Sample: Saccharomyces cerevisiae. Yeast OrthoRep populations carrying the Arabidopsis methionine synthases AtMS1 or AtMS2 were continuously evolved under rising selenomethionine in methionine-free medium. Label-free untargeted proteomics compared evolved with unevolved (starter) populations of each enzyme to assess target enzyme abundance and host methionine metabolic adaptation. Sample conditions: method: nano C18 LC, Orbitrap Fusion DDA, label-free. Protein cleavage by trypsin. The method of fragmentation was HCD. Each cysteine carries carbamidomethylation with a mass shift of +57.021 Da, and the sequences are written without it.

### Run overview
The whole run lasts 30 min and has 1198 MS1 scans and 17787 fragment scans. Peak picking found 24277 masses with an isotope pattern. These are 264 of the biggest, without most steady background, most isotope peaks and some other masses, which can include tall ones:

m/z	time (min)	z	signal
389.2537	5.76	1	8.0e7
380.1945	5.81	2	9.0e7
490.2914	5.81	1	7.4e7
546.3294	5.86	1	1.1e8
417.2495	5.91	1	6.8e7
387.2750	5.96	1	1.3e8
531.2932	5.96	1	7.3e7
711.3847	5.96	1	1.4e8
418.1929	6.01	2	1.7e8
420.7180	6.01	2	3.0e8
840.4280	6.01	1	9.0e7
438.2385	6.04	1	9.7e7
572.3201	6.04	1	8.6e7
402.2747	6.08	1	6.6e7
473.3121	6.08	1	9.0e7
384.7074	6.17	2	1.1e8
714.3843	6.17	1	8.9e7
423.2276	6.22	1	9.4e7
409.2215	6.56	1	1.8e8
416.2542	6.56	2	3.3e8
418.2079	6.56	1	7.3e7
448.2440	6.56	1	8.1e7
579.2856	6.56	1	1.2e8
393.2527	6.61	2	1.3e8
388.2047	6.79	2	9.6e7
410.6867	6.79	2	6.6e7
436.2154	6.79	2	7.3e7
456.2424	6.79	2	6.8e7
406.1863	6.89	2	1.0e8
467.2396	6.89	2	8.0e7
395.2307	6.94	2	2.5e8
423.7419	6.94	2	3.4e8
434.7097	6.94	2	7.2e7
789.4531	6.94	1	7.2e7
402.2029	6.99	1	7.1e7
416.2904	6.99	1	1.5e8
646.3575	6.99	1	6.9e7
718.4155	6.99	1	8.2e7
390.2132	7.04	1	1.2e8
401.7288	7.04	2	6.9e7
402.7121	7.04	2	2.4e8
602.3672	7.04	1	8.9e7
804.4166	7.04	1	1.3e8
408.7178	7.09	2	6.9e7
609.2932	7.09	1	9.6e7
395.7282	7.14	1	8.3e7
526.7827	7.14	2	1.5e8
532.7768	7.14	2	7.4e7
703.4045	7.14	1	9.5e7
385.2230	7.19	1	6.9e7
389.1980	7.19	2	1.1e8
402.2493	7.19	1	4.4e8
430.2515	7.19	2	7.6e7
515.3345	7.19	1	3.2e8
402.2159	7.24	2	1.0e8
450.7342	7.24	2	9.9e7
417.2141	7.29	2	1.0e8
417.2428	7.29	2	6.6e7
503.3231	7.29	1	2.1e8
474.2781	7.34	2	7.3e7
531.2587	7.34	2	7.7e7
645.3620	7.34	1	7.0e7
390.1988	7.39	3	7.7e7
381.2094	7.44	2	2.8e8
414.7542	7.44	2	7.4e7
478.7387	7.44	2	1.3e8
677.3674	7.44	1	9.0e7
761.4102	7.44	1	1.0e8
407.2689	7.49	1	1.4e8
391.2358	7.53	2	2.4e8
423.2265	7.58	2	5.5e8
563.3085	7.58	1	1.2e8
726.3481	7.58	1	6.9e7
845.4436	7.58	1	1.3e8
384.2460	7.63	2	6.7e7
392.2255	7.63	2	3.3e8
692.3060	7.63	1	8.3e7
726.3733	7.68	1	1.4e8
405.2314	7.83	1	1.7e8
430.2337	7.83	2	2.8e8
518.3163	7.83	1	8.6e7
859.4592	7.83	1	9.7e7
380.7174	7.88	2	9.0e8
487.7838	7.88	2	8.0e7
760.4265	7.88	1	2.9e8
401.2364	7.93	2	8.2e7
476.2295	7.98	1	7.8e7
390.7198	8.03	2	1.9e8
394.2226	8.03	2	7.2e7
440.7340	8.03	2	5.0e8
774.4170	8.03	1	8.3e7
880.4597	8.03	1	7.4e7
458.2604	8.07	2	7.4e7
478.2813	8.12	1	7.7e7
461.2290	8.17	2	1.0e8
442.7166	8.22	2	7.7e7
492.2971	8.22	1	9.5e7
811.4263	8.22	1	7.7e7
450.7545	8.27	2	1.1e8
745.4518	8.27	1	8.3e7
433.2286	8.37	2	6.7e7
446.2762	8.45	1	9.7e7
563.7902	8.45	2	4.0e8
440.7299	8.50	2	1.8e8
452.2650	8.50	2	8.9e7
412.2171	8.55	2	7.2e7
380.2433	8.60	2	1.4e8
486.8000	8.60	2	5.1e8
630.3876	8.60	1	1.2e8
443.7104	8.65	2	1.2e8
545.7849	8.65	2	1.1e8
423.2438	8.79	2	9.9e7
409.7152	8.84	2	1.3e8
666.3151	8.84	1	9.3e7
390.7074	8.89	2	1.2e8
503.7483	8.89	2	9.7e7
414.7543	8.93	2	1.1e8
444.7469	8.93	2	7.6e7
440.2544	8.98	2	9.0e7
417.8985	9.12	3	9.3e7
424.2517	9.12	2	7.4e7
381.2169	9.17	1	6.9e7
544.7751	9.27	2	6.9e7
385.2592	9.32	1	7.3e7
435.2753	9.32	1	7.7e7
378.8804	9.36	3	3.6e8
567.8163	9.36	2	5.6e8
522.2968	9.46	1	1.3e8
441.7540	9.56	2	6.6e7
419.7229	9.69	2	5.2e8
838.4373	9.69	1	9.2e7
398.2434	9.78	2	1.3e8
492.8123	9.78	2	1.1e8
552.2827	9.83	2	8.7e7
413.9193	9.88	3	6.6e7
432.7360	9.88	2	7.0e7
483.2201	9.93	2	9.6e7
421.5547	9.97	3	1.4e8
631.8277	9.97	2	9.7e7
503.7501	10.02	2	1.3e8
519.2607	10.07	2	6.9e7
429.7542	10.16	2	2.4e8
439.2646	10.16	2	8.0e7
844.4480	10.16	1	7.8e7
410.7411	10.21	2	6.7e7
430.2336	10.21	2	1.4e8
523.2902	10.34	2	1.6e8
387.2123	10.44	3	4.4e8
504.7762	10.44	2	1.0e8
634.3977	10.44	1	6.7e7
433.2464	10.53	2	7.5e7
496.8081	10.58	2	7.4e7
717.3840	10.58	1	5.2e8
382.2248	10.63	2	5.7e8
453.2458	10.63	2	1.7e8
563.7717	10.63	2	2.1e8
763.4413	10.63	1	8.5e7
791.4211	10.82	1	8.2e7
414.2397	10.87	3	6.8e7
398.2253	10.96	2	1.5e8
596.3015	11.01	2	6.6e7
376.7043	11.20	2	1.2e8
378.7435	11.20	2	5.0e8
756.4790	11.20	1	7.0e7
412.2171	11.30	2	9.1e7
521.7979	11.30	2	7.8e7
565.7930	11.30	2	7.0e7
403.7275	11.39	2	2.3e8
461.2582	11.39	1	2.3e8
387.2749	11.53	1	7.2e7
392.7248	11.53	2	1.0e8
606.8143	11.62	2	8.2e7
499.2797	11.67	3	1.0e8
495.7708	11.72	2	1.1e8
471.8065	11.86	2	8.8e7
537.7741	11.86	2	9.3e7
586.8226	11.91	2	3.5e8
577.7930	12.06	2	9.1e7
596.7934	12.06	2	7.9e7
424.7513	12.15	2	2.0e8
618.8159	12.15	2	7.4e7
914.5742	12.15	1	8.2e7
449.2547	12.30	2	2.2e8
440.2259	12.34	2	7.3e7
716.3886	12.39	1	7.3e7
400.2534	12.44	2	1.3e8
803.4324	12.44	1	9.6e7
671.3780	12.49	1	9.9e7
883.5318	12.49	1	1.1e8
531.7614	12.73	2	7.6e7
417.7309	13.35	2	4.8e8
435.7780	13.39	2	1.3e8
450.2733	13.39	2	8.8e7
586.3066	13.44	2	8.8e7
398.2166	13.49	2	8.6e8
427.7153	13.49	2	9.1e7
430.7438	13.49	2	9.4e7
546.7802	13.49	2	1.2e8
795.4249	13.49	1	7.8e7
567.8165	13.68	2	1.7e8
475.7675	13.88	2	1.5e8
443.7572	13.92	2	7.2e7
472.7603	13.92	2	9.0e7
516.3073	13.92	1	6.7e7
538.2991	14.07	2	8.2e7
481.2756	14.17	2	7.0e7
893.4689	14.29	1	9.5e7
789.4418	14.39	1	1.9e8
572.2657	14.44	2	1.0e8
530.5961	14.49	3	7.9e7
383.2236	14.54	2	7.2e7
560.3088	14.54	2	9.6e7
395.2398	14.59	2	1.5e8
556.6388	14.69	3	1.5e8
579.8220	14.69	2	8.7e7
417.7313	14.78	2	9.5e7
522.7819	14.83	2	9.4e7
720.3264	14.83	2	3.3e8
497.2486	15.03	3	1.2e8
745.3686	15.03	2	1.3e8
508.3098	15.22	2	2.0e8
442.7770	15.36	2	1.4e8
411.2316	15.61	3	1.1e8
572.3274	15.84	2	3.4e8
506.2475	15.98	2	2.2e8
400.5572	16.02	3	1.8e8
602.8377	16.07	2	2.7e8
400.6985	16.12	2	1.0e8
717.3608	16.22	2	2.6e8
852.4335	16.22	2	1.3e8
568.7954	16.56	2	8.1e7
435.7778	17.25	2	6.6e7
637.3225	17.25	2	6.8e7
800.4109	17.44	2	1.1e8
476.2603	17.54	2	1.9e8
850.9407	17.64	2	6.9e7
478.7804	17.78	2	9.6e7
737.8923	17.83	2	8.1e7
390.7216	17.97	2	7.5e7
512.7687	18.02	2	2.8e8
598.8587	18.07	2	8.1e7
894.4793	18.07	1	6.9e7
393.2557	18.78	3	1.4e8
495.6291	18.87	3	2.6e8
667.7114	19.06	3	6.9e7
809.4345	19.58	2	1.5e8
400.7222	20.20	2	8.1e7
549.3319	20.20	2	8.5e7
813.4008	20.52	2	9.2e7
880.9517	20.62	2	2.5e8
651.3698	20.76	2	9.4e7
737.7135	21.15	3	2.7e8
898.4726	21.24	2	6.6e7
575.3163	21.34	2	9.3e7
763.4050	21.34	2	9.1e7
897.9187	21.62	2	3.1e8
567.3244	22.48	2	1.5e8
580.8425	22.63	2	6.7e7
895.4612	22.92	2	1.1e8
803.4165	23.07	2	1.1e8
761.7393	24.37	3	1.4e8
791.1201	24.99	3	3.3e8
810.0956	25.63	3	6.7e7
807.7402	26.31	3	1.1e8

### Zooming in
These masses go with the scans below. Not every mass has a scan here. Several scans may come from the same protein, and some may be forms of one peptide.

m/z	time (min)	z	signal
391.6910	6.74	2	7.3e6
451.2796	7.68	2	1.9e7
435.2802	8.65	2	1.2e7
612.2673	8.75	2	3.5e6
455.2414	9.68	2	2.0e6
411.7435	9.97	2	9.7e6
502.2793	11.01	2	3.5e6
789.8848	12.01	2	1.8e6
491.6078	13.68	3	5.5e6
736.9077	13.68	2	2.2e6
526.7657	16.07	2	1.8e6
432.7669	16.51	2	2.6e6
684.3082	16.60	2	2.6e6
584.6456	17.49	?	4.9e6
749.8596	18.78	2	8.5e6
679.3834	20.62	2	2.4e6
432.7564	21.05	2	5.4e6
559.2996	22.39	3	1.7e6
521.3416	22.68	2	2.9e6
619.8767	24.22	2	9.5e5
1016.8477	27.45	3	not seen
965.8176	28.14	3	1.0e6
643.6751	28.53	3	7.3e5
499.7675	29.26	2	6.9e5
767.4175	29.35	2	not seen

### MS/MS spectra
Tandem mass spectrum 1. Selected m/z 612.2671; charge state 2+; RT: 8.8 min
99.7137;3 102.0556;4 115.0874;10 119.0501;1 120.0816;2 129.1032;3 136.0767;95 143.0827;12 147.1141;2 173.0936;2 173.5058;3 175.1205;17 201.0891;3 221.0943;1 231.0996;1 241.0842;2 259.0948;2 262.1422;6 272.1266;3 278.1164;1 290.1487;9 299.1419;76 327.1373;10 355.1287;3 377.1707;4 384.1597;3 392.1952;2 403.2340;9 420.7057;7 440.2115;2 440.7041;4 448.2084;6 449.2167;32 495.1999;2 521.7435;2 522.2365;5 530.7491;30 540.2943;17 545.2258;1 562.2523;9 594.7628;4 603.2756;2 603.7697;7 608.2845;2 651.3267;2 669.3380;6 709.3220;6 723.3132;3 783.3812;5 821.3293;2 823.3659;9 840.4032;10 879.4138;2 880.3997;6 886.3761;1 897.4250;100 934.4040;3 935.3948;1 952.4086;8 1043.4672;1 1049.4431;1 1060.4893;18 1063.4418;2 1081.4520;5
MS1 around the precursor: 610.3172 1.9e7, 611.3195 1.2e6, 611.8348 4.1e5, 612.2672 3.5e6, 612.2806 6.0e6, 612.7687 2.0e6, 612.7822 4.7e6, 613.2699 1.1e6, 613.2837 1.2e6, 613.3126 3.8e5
First choice: AAEENFNADDK (fairly high)
Labelled peaks: imm E 102.0556; a2 115.0874; imm F 120.0816; y1-H2O 129.1032; b2 143.0827; y1 147.1141; y2 262.1422; b3 272.1266; y3 377.1707; y4 448.2084; y5-NH3 545.2258; y5 562.2523; y6 709.3220; y7 823.3659; y8-H2O 934.4040; y8 952.4086; y9-H2O 1063.4418; y9 1081.4520

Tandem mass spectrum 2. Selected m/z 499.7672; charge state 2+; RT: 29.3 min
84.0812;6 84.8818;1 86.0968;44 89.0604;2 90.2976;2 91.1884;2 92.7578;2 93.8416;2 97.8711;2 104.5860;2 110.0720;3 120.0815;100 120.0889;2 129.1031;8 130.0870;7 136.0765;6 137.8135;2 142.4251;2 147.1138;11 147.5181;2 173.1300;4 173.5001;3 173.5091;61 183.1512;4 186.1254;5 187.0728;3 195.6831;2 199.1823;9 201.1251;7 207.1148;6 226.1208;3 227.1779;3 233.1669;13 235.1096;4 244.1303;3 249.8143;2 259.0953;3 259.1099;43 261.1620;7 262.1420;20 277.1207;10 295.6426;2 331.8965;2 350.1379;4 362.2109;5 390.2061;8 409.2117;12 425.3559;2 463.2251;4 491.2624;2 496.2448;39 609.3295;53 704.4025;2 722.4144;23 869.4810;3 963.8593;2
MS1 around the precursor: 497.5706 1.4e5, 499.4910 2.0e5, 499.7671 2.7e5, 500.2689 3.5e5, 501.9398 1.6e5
First choice: [Acetyl]-SFLISFDK (high)
Labelled peaks: imm K-NH3 84.0812; imm L/I 86.0968; imm F 120.0815; y1-H2O 129.1031; y1-NH3 130.0870; y1 147.1138; int IS-CO 173.1300; int LI-CO 199.1823; int IS 201.1251; int SF-CO 207.1148; int LI 227.1779; int FL-CO 233.1669; int SF 235.1096; y2-H2O 244.1303; b2-H2O 259.1099; int FL 261.1620; y2 262.1420; b2 277.1207; int SFD 350.1379; a3 362.2109; b3 390.2061; y3 409.2117; int ISFD 463.2251; y4 496.2448; y5 609.3295; y6-H2O 704.4025; y6 722.4144; y7 869.4810

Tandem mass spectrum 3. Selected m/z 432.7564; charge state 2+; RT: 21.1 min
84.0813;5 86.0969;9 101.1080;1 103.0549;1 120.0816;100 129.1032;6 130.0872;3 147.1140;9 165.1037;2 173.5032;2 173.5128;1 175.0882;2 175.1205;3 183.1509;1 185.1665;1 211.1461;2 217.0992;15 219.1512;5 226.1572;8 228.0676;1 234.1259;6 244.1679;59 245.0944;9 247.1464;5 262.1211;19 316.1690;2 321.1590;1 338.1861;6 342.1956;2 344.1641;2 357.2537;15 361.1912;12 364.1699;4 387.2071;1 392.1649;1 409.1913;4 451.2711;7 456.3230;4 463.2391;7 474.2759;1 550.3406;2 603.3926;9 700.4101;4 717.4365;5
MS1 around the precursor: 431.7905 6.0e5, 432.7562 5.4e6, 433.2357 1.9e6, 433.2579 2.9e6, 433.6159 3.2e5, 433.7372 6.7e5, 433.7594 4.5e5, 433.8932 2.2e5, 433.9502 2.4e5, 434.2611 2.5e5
First choice: FNFVLPK (high)
Labelled peaks: imm K-NH3 84.0813; imm L/I 86.0969; imm K 101.1080; imm F 120.0816; y1-H2O 129.1032; y1-NH3 130.0872; y1 147.1140; int LP-CO 183.1509; int LP 211.1461; int FV-CO 219.1512; y2-H2O 226.1572; a2 234.1259; y2 244.1679; b2-NH3 245.0944; int FV 247.1464; b2 262.1211; y3 357.2537; int NFV 361.1912; b3-NH3 392.1649; b3 409.1913; y4 456.3230; int NFVL 474.2759; y5 603.3926; y6-NH3 700.4101; y6 717.4365

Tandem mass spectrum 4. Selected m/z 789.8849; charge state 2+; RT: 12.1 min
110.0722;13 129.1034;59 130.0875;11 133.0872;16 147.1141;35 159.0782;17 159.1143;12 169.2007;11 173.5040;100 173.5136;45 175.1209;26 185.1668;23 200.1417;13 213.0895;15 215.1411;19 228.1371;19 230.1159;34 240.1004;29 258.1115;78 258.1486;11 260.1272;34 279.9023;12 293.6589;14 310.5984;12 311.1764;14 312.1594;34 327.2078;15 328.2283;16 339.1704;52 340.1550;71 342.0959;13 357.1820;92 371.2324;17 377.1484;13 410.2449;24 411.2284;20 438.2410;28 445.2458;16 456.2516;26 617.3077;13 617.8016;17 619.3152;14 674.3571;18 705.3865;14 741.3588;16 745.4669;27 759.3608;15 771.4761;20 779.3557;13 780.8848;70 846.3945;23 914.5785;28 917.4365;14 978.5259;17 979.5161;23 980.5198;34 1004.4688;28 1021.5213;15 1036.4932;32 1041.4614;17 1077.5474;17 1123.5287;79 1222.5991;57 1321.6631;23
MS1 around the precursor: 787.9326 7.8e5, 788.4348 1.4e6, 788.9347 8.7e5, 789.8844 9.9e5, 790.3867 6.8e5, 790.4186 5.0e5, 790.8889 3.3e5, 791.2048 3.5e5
First choice: QEVVSTDDKEGLSAT (fairly high)
Labelled peaks: int SA 159.0782; a2 230.1159; b2-H2O 240.1004; b2 258.1115; int KE 258.1486; y3-H2O 260.1272; b3-H2O 339.1704; b3-NH3 340.1550; b3 357.1820; b4-H2O 438.2410; b4 456.2516; y7 705.3865; b7-H2O 741.3588; b7 759.3608; p-H2O(2+) 780.8848; y9-H2O 917.4365; y10 1036.4932; y11 1123.5287; y12 1222.5991; y13 1321.6631

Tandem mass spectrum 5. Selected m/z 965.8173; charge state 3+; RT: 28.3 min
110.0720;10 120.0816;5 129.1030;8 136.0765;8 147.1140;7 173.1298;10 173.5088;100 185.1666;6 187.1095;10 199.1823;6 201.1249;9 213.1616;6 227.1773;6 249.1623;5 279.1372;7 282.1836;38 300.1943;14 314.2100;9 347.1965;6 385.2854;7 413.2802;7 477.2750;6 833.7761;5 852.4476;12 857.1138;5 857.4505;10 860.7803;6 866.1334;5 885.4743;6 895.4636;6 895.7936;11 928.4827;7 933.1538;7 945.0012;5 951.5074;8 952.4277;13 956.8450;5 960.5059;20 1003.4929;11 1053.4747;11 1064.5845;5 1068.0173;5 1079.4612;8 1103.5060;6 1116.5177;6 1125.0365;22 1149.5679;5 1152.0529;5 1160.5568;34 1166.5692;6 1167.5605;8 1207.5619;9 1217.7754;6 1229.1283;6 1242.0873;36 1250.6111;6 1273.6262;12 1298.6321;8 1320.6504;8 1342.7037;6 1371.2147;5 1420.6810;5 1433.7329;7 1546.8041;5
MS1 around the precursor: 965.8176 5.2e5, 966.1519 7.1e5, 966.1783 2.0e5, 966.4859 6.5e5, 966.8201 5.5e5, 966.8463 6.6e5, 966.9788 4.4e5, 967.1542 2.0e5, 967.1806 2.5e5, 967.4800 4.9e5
First choice: VSLLYANETENDILLKDELDEMAEK (high)
Labelled peaks: y1-H2O 129.1030; imm Y 136.0765; y1 147.1140; b2 187.1095; b3-H2O 282.1836; b3 300.1943; int SLL 314.2100; y3 347.1965; a4 385.2854; b4 413.2802; int SLLY 477.2750; y17(2+) 1003.4929; y18(2+) 1068.0173; y9 1079.4612; y19-NH3(2+) 1116.5177; y19(2+) 1125.0365; y20-NH3(2+) 1152.0529; y20(2+) 1160.5568; y10 1207.5619; y21(2+) 1242.0873; y22(2+) 1298.6321; y11 1320.6504; y12 1433.7329; y13 1546.8041

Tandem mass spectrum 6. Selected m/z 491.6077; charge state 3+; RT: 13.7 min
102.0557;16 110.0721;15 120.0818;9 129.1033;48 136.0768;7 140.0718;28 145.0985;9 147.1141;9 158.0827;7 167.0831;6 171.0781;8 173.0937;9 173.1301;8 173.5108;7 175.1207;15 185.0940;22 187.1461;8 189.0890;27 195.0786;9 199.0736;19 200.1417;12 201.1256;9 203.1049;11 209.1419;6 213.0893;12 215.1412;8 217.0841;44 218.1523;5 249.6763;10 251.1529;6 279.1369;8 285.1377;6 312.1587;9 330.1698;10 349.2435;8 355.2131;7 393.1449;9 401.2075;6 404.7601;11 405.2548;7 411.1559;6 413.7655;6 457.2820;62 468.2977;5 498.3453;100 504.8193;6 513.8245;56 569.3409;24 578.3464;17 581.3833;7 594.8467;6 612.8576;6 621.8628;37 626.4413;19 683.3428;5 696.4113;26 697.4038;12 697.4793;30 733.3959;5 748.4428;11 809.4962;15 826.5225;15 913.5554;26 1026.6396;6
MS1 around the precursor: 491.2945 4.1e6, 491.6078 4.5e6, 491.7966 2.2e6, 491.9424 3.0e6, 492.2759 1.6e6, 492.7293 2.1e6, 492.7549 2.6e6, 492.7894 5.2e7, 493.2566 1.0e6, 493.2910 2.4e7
First choice: ETSELSEAKPLIR (high)
Labelled peaks: a1 102.0557; int TS-H2O 171.0781; int LS-CO 173.1301; y1 175.1207; int TS 189.0890; int SE-H2O 199.0736; int AK 200.1417; int LS 201.1256; a2 203.1049; b2-H2O 213.0893; int SE 217.0841; y4(2+) 249.6763; int SEL-H2O 312.1587; int SEL 330.1698; y6(2+) 349.2435; y7-H2O(2+) 404.7601; y7-NH3(2+) 405.2548; y7(2+) 413.7655; y8(2+) 457.2820; y4 498.3453; y9-H2O(2+) 504.8193; y9(2+) 513.8245; y10-H2O(2+) 569.3409; y10(2+) 578.3464; y11-H2O(2+) 612.8576; y11(2+) 621.8628; y5 626.4413; y6 697.4793; y7-NH3 809.4962; y7 826.5225; y8 913.5554; y9 1026.6396
Likely co-fragmented peptide: ATIDILHAK, charge 2, m/z 491.29; its peaks: y1 147.1141; b2 173.0937; y2 218.1523; y3 355.2131; b4 401.2075; y4 468.2977; y5 581.3833; y6 696.4113

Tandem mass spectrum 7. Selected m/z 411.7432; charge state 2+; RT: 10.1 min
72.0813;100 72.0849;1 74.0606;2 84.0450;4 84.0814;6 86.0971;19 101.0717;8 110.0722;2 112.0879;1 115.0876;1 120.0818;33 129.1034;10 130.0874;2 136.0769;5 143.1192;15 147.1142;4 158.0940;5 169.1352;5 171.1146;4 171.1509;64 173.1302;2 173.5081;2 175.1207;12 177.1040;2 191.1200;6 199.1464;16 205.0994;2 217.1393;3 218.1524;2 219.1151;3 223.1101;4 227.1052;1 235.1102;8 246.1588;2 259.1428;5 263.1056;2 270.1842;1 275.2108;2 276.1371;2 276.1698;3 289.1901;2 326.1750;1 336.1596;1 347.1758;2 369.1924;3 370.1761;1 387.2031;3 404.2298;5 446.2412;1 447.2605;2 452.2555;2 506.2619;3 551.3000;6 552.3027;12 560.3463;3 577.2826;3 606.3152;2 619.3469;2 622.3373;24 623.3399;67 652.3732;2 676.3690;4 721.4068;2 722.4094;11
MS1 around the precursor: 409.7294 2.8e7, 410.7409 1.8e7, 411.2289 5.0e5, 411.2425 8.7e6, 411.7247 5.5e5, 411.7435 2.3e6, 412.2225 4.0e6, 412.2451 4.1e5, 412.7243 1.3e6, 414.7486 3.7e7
First choice: GIVTYAAK (medium)
Labelled peaks: imm V 72.0813; imm T 74.0606; imm K-NH3 84.0814; imm L/I 86.0971; y1-H2O 129.1034; y1-NH3 130.0874; imm Y 136.0769; a2 143.1192; y1 147.1142; b2 171.1146; y2 218.1524; b3 270.1842; y3 289.1901; int TYA 336.1596; y4 452.2555; y6 652.3732; b7 676.3690

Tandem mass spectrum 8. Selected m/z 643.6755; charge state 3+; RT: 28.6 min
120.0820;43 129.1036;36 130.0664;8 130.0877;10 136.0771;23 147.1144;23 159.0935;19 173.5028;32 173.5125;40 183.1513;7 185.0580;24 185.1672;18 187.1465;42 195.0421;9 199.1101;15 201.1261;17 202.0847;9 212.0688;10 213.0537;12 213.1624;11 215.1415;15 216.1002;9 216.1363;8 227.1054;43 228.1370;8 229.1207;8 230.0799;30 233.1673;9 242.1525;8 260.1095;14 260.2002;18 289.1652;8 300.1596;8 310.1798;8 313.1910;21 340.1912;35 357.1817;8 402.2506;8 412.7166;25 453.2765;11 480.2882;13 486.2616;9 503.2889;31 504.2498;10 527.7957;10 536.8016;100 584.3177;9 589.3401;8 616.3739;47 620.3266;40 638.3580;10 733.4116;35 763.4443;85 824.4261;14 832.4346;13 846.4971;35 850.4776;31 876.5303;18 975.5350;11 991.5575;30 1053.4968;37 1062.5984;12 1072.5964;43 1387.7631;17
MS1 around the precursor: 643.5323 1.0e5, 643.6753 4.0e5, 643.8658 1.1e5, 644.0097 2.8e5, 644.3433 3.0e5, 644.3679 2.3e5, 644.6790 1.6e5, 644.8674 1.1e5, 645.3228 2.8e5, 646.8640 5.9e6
First choice: DNPSKPDIADIFINELK (high)
Labelled peaks: imm F 120.0820; y1-H2O 129.1036; y1-NH3 130.0877; y1 147.1144; a2 202.0847; b2-H2O 212.0688; b2-NH3 213.0537; b2 230.0799; y2 260.2002; int DIA 300.1596; int PSK 313.1910; int INE 357.1817; y4-NH3 486.2616; y4 503.2889; int FINE 504.2498; y5 616.3739; int PSKPDI 638.3580; y6 763.4443; y15(2+) 850.4776; y7 876.5303; y8 991.5575; b10 1053.4968; y9 1062.5984; y12 1387.7631

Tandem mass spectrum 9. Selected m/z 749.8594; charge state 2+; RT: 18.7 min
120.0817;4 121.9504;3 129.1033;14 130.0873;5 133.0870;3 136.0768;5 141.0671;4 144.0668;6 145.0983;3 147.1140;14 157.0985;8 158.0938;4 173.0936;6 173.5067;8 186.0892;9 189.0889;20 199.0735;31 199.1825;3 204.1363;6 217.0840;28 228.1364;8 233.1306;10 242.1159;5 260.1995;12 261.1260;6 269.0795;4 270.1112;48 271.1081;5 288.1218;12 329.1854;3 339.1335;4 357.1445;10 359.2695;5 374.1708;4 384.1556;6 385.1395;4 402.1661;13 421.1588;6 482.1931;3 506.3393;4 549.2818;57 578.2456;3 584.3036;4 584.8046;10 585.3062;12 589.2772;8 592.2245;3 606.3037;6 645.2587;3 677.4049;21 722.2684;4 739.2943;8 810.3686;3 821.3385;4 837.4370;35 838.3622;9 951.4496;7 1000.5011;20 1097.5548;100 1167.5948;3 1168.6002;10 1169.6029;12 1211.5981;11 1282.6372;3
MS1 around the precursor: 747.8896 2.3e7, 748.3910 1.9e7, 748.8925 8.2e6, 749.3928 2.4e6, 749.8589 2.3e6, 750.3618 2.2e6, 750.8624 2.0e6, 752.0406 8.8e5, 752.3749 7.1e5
First choice: no peptide assigned

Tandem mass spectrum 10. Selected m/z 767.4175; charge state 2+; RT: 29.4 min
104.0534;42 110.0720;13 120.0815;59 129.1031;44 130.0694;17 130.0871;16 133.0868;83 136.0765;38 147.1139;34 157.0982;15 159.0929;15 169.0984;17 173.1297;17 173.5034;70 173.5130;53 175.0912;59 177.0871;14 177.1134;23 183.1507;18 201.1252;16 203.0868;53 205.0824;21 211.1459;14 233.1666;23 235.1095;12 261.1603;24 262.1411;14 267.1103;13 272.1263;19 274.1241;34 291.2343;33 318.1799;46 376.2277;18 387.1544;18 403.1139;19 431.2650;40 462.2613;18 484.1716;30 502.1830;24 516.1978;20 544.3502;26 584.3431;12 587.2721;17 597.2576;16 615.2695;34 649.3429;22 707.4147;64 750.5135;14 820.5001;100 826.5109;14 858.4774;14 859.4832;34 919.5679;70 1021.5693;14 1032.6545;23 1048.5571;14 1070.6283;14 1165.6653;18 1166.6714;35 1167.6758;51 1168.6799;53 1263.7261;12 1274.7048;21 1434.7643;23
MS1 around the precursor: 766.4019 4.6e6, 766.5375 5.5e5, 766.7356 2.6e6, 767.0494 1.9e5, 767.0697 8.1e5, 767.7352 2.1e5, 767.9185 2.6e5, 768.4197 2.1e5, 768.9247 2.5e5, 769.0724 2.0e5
First choice: VGDDDLVIYLLGNK (high)
Labelled peaks: a2 129.1031; y1-NH3 130.0871; imm Y 136.0765; y1 147.1139; b2 157.0982; y2 261.1603; b3 272.1263; y3 318.1799; int VIY 376.2277; b4 387.1544; int GDDD 403.1139; y4 431.2650; b5-H2O 484.1716; b5 502.1830; y5 544.3502; a6 587.2721; b6-H2O 597.2576; b6 615.2695; y6 707.4147; y7 820.5001; y8 919.5679; y9 1032.6545; y13 1434.7643

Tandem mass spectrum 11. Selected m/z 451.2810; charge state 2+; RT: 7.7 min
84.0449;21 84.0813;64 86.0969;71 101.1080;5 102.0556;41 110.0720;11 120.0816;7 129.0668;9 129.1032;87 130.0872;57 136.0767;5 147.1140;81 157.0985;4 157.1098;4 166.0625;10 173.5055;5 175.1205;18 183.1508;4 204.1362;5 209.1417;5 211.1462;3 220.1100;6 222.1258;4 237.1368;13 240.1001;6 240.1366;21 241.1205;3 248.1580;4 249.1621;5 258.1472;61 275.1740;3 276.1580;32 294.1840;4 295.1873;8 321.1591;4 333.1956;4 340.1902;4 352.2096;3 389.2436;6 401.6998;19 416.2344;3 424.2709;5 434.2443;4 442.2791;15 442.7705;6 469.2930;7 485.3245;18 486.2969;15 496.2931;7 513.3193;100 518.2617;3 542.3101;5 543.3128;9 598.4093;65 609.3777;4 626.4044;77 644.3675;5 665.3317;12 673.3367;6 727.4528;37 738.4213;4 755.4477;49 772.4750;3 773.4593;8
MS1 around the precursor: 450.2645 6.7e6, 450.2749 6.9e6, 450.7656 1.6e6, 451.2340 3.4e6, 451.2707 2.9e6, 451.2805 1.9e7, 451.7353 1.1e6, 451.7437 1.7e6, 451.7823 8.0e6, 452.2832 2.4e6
First choice: RIATAIEK (high)
Labelled peaks: imm E-H2O 84.0449; imm K-NH3 84.0813; imm L/I 86.0969; imm K 101.1080; imm E 102.0556; y1-H2O 129.1032; y1-NH3 130.0872; y1 147.1140; b5-H2O(2+) 248.1580; y2-H2O 258.1472; y2 276.1580; y3 389.2436; b4-H2O 424.2709; b4 442.2791; p-NH3(2+) 442.7705; a5 485.3245; b5-NH3 496.2931; b5 513.3193; a6 598.4093; b6-NH3 609.3777; b6 626.4044; a7 727.4528; b7-NH3 738.4213; b7 755.4477

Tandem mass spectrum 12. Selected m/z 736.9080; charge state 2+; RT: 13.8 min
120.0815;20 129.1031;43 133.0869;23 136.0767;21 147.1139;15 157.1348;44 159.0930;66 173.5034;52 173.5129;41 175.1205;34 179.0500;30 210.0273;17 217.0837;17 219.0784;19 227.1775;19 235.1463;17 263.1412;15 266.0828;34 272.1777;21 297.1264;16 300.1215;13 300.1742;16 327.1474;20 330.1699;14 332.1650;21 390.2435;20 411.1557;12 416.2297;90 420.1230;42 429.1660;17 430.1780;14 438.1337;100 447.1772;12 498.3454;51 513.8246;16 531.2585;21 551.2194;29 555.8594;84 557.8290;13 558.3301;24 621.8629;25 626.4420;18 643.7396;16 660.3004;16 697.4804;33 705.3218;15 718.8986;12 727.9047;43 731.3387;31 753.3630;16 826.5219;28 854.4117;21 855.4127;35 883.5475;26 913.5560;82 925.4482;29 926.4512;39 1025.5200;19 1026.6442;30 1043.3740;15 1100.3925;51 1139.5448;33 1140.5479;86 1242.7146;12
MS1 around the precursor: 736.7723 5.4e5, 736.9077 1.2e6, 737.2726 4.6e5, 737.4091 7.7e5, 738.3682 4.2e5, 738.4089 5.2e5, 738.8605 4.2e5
The same neutral mass as scan 6, at another charge and at about the same time. The peaks in common include scan 6's y4, y5, y6, y7, y8, y9, y9(2+) and y11(2+).
First choice: ETSELSEAKPLIR (high)
Labelled peaks: y1 175.1205; b3-H2O 300.1215; int SEL 330.1699; b4-H2O 429.1660; b4 447.1772; y4 498.3454; y9(2+) 513.8246; y11(2+) 621.8629; y5 626.4420; y6 697.4804; p-H2O(2+) 727.9047; y7 826.5219; y8 913.5560; y9 1026.6442; y11 1242.7146

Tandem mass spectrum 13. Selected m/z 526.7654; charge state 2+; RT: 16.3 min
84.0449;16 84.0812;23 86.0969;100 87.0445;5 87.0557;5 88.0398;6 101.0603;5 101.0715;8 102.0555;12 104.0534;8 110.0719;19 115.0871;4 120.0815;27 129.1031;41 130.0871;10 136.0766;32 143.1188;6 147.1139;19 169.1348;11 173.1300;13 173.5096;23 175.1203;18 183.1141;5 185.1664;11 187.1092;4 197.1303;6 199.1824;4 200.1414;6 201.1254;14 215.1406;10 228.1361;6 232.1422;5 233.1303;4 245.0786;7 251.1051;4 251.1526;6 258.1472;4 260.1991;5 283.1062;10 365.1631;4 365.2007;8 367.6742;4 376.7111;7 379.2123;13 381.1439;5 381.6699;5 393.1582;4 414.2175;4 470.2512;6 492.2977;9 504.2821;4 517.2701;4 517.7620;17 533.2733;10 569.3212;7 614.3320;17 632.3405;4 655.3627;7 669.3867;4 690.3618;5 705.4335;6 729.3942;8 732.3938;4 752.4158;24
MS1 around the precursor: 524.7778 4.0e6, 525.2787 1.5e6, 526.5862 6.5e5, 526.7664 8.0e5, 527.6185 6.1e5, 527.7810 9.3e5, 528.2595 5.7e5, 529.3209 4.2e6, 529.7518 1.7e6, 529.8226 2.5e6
First choice: QGDPYIFGR (high)
Labelled peaks: imm Q-NH3 84.0449; imm L/I 86.0969; imm D 88.0398; a1 101.0715; imm F 120.0815; imm Y 136.0766; y1 175.1203; y2 232.1422; b3-H2O 283.1062; y6(2+) 376.7111; y3 379.2123; b4-NH3 381.1439; y4 492.2977; p-H2O(2+) 517.7620; y5 655.3627; y6 752.4158

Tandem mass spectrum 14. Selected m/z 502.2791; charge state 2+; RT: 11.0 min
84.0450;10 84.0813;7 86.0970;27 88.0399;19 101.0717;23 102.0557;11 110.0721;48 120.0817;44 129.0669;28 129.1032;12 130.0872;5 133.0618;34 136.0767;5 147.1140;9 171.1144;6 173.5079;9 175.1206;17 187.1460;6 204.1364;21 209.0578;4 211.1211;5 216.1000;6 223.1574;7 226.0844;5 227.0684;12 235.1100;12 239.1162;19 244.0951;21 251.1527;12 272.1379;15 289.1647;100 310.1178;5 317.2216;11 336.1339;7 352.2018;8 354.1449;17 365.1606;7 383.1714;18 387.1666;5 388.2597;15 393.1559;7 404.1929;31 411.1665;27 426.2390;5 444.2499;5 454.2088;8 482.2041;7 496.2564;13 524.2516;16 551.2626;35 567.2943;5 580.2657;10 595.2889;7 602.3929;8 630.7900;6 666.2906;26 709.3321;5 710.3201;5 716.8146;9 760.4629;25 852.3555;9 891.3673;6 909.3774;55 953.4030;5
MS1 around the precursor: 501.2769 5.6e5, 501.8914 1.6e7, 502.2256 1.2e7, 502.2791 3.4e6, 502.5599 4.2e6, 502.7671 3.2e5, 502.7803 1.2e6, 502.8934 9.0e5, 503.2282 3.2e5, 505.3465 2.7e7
First choice: DQGTTIAIGK (high)
Labelled peaks: imm Q-NH3 84.0450; imm K-NH3 84.0813; imm L/I 86.0970; a1 88.0399; imm Q 101.0717; y1-H2O 129.1032; y1-NH3 130.0872; y1 147.1140; y2 204.1364; a2 216.1000; b2-H2O 226.0844; b2-NH3 227.0684; b2 244.0951; y3 317.2216; y4 388.2597; y6 602.3929; y8 760.4629

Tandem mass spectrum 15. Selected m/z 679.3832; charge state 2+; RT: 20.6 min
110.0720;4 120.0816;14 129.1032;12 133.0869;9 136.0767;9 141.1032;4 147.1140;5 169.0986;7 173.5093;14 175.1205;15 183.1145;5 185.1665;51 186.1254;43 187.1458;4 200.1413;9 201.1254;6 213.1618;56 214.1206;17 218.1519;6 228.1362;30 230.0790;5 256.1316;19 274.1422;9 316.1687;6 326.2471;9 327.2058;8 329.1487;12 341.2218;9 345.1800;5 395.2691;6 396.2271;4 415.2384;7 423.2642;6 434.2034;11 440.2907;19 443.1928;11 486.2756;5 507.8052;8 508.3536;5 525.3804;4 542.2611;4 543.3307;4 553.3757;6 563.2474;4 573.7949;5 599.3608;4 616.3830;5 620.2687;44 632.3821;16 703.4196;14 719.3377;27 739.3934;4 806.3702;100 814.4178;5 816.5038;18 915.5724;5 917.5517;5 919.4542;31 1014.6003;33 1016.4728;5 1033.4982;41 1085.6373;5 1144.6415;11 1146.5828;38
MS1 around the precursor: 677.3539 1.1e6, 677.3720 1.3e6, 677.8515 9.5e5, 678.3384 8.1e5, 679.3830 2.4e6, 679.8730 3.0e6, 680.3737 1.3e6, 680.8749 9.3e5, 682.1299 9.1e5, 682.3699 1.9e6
First choice: NVNDVIAPAFVKA (fairly high)
Labelled peaks: imm F 120.0816; a2 186.1254; y2-H2O 200.1413; y2-NH3 201.1254; b2 214.1206; y2 218.1519; b4 443.1928; b5 542.2611; y6 632.3821; y7 703.4196; y8 816.5038; y9 915.5724; y11 1144.6415

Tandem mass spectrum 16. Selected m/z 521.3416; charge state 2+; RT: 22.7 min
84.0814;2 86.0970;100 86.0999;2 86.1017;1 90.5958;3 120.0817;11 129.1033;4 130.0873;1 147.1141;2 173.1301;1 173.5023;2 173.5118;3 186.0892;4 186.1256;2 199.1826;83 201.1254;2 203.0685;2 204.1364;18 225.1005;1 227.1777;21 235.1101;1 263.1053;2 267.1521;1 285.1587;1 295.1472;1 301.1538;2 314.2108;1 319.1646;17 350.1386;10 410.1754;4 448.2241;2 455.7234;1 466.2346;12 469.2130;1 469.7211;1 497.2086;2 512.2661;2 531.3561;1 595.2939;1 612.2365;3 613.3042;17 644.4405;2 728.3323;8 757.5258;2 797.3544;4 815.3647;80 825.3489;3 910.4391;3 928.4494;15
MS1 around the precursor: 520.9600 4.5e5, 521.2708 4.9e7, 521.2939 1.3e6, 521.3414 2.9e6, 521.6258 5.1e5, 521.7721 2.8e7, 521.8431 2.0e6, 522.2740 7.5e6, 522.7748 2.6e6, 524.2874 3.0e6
First choice: ANVLITGLLK (high)
Labelled peaks: imm K-NH3 84.0814; imm L/I 86.0970; y1-H2O 129.1033; y1-NH3 130.0873; y1 147.1141; b2 186.0892; b3 285.1587; y6-NH3(2+) 314.2108; y5 531.3561; y6 644.4405; y7 757.5258

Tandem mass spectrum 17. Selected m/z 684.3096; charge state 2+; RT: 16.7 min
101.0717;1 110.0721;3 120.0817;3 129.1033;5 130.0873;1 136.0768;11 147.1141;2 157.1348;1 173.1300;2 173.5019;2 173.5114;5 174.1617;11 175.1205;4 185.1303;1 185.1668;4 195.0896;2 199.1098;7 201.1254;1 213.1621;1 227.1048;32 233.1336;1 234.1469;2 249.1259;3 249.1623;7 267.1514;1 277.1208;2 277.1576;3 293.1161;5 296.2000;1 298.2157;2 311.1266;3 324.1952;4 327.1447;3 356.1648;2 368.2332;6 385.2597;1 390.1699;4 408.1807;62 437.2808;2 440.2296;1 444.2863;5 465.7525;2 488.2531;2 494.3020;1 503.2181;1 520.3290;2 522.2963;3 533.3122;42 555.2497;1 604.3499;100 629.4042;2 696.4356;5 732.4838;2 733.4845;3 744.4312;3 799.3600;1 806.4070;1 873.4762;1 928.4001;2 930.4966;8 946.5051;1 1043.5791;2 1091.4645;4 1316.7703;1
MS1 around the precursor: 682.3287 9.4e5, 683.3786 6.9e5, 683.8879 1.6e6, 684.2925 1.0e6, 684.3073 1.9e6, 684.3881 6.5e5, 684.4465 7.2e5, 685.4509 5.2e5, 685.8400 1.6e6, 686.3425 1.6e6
First choice: unassigned

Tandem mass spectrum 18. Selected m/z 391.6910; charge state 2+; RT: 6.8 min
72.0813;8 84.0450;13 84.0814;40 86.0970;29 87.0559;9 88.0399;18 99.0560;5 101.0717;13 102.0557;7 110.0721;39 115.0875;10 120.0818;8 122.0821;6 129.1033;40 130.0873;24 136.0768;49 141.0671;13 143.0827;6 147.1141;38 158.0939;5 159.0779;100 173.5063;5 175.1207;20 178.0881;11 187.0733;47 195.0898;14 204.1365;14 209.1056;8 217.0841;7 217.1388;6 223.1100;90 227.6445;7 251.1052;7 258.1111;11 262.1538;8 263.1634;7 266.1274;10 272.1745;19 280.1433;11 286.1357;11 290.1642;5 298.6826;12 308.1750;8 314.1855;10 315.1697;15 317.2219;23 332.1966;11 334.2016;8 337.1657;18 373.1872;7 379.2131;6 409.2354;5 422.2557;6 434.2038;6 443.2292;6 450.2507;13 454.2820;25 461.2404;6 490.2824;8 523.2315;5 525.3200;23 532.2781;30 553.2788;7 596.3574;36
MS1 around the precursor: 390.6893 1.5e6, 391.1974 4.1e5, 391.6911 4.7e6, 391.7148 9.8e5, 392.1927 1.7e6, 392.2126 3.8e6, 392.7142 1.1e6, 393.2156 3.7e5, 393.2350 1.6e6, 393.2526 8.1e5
First choice: SYAEQGK (high)
Labelled peaks: imm E-H2O 84.0450; imm K-NH3 84.0814; imm Q 101.0717; imm E 102.0557; y1-H2O 129.1033; y1-NH3 130.0873; imm Y 136.0768; y1 147.1141; y2 204.1365; a2 223.1100; b2 251.1052; y3-H2O 314.1855; y3-NH3 315.1697; y3 332.1966; y4-H2O 443.2292; y4 461.2404; y5 532.2781

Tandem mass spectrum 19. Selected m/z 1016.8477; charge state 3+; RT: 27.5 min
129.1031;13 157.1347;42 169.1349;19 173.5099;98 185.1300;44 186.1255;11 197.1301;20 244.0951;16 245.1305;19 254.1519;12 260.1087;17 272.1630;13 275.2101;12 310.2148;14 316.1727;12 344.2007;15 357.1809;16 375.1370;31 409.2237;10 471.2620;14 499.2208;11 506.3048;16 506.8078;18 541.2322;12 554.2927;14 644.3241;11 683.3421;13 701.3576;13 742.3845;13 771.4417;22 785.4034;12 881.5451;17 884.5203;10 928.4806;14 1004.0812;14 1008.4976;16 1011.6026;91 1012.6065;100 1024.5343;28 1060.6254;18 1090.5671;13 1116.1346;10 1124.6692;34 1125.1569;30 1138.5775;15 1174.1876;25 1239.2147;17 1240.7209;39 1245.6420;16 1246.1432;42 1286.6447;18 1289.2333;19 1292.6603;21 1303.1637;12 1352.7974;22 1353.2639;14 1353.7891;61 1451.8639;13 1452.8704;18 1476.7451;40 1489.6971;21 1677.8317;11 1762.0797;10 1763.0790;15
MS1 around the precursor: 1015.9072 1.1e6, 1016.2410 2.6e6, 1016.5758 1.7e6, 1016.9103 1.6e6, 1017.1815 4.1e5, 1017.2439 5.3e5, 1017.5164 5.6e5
First choice: AIMQDPVMQSILQQAQQNPAALQEHMK (fairly high)
Labelled peaks: y1-H2O 129.1031; a2 157.1347; b2 185.1300; b3 316.1727; y6 785.4034; y9 1024.5343; y10 1138.5775; y22(2+) 1245.6420; y22(2+) M+1 1246.1432; y23(2+) 1303.1637

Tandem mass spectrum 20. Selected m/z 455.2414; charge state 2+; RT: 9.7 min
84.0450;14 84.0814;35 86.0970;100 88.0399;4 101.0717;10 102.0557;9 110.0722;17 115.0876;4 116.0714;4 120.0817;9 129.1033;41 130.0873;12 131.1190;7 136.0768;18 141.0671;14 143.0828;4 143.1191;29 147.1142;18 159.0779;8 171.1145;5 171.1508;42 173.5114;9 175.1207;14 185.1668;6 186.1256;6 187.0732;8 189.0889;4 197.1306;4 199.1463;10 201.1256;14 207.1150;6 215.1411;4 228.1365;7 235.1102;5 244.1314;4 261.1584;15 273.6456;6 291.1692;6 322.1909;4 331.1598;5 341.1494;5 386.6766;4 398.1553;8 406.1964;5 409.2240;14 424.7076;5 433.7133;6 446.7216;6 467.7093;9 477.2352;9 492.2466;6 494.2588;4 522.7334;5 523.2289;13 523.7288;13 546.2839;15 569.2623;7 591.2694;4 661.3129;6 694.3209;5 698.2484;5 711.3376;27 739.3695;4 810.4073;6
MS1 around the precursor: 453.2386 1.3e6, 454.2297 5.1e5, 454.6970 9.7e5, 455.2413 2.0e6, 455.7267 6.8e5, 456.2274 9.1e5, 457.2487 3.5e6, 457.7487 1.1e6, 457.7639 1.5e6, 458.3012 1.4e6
First choice: VVSFSENK (high)
Labelled peaks: imm E-H2O 84.0450; imm K-NH3 84.0814; imm E 102.0557; imm F 120.0817; y1-H2O 129.1033; y1-NH3 130.0873; y1 147.1142; a2 171.1508; b2 199.1463; y2-NH3 244.1314; y2 261.1584; y4 477.2352; y6 711.3376; y7 810.4073

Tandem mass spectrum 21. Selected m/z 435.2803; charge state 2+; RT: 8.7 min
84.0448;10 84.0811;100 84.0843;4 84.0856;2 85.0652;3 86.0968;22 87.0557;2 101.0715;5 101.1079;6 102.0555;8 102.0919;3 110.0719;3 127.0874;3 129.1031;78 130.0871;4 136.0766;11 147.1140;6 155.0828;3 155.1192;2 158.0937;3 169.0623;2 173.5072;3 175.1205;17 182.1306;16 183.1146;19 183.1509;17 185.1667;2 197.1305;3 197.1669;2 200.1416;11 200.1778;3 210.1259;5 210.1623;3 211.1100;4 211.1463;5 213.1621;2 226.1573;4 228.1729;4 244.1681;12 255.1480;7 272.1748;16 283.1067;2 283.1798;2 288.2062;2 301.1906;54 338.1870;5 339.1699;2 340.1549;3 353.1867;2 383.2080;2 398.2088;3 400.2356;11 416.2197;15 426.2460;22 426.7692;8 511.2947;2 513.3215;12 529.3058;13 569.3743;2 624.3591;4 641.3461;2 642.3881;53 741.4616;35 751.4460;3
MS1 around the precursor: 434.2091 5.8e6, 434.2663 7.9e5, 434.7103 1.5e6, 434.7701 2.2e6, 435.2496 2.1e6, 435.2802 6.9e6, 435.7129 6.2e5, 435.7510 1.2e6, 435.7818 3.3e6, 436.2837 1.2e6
First choice: KVLIDGPK (high)
Labelled peaks: imm K-NH3 84.0811; imm L/I 86.0968; a1 101.1079; y1-H2O 129.1031; y1-NH3 130.0871; y1 147.1140; a2 200.1778; b2-H2O 210.1623; b2-NH3 211.1463; y2-H2O 226.1573; b2 228.1729; y2 244.1681; y3-H2O 283.1798; y3 301.1906; y4-H2O 398.2088; y4 416.2197; p-NH3(2+) 426.7692; y5-H2O 511.2947; y5 529.3058; b5 569.3743; y6 642.3881; y7 741.4616

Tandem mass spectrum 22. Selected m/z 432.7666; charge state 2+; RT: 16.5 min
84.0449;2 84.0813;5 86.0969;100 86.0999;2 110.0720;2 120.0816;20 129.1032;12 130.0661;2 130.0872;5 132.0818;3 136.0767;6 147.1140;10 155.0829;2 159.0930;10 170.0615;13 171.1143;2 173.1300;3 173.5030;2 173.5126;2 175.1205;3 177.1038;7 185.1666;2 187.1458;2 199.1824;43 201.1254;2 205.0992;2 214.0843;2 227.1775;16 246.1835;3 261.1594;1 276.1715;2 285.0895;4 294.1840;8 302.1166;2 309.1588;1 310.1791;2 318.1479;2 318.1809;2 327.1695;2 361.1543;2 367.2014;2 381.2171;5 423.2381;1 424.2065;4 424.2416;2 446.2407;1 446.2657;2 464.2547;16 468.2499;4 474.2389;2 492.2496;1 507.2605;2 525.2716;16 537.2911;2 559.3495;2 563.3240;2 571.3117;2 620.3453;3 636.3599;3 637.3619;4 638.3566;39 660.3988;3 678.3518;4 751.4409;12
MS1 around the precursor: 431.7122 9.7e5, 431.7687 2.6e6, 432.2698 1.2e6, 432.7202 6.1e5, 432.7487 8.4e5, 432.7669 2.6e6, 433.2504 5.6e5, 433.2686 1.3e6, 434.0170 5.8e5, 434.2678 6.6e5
First choice: ILLGSSFK (high)
Labelled peaks: imm K-NH3 84.0813; imm L/I 86.0969; imm F 120.0816; y1-H2O 129.1032; y1-NH3 130.0872; y1 147.1140; int LG 171.1143; a2 199.1824; b2 227.1775; y2-H2O 276.1715; y2 294.1840; y3 381.2171; y4 468.2499; y5-H2O 507.2605; y5 525.2716; y6-H2O 620.3453; y6 638.3566; y7 751.4409
Likely co-fragmented peptide: WDVPGYK, charge 2, m/z 432.72; its peaks: b2 302.1166; y2 310.1791; y3 367.2014; y4 464.2547; y5 563.3240; y6 678.3518

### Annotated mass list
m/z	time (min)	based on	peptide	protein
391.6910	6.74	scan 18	SYAEQGK	HSP12
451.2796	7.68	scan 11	RIATAIEK	ENO1 (or a close relative)
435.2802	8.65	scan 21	KVLIDGPK	RPL14A (or a close relative)
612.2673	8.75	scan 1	AAEENFNADDK	PFK2
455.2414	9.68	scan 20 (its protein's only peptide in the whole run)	VVSFSENK	DOA1 (rests on one peptide)
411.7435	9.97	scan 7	GIVTYAAK (uncertain)	AHP1, if the peptide is right
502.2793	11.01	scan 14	DQGTTIAIGK	SUP35
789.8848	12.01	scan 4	QEVVSTDDKEGLSAT	URA5
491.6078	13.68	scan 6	ETSELSEAKPLIR	AHA1
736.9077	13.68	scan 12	ETSELSEAKPLIR	AHA1
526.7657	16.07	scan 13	QGDPYIFGR	MET1
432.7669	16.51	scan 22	ILLGSSFK	BCY1
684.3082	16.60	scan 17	unassigned	-
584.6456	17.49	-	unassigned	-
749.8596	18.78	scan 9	unassigned	-
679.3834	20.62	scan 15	NVNDVIAPAFVKA	ENO1
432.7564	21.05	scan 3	FNFVLPK	ILV2
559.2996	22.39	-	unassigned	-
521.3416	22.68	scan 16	ANVLITGLLK	MET1
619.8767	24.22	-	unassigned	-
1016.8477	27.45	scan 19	AIMQDPVMQSILQQAQQNPAALQEHMK	STI1
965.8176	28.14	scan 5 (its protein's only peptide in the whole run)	VSLLYANETENDILLKDELDEMAEK	PGA3 (rests on one peptide)
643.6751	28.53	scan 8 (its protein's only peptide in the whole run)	DNPSKPDIADIFINELK	CRG1 (rests on one peptide)
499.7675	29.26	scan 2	[Acetyl]-SFLISFDK	MES1
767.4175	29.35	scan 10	VGDDDLVIYLLGNK	YPT52

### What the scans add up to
- Scans 11 and 15: 2 peptides of Enolase 1 (ENO1, P00924). These scans cover residues 68-80 and 330-337 of its 437 residues. 1 of the peptides could also come from a close relative.
- Scans 13 and 16: 2 peptides of Uroporphyrinogen-III C-methyltransferase (MET1, P36150). These scans cover residues 411-419 and 496-505 of its 593 residues.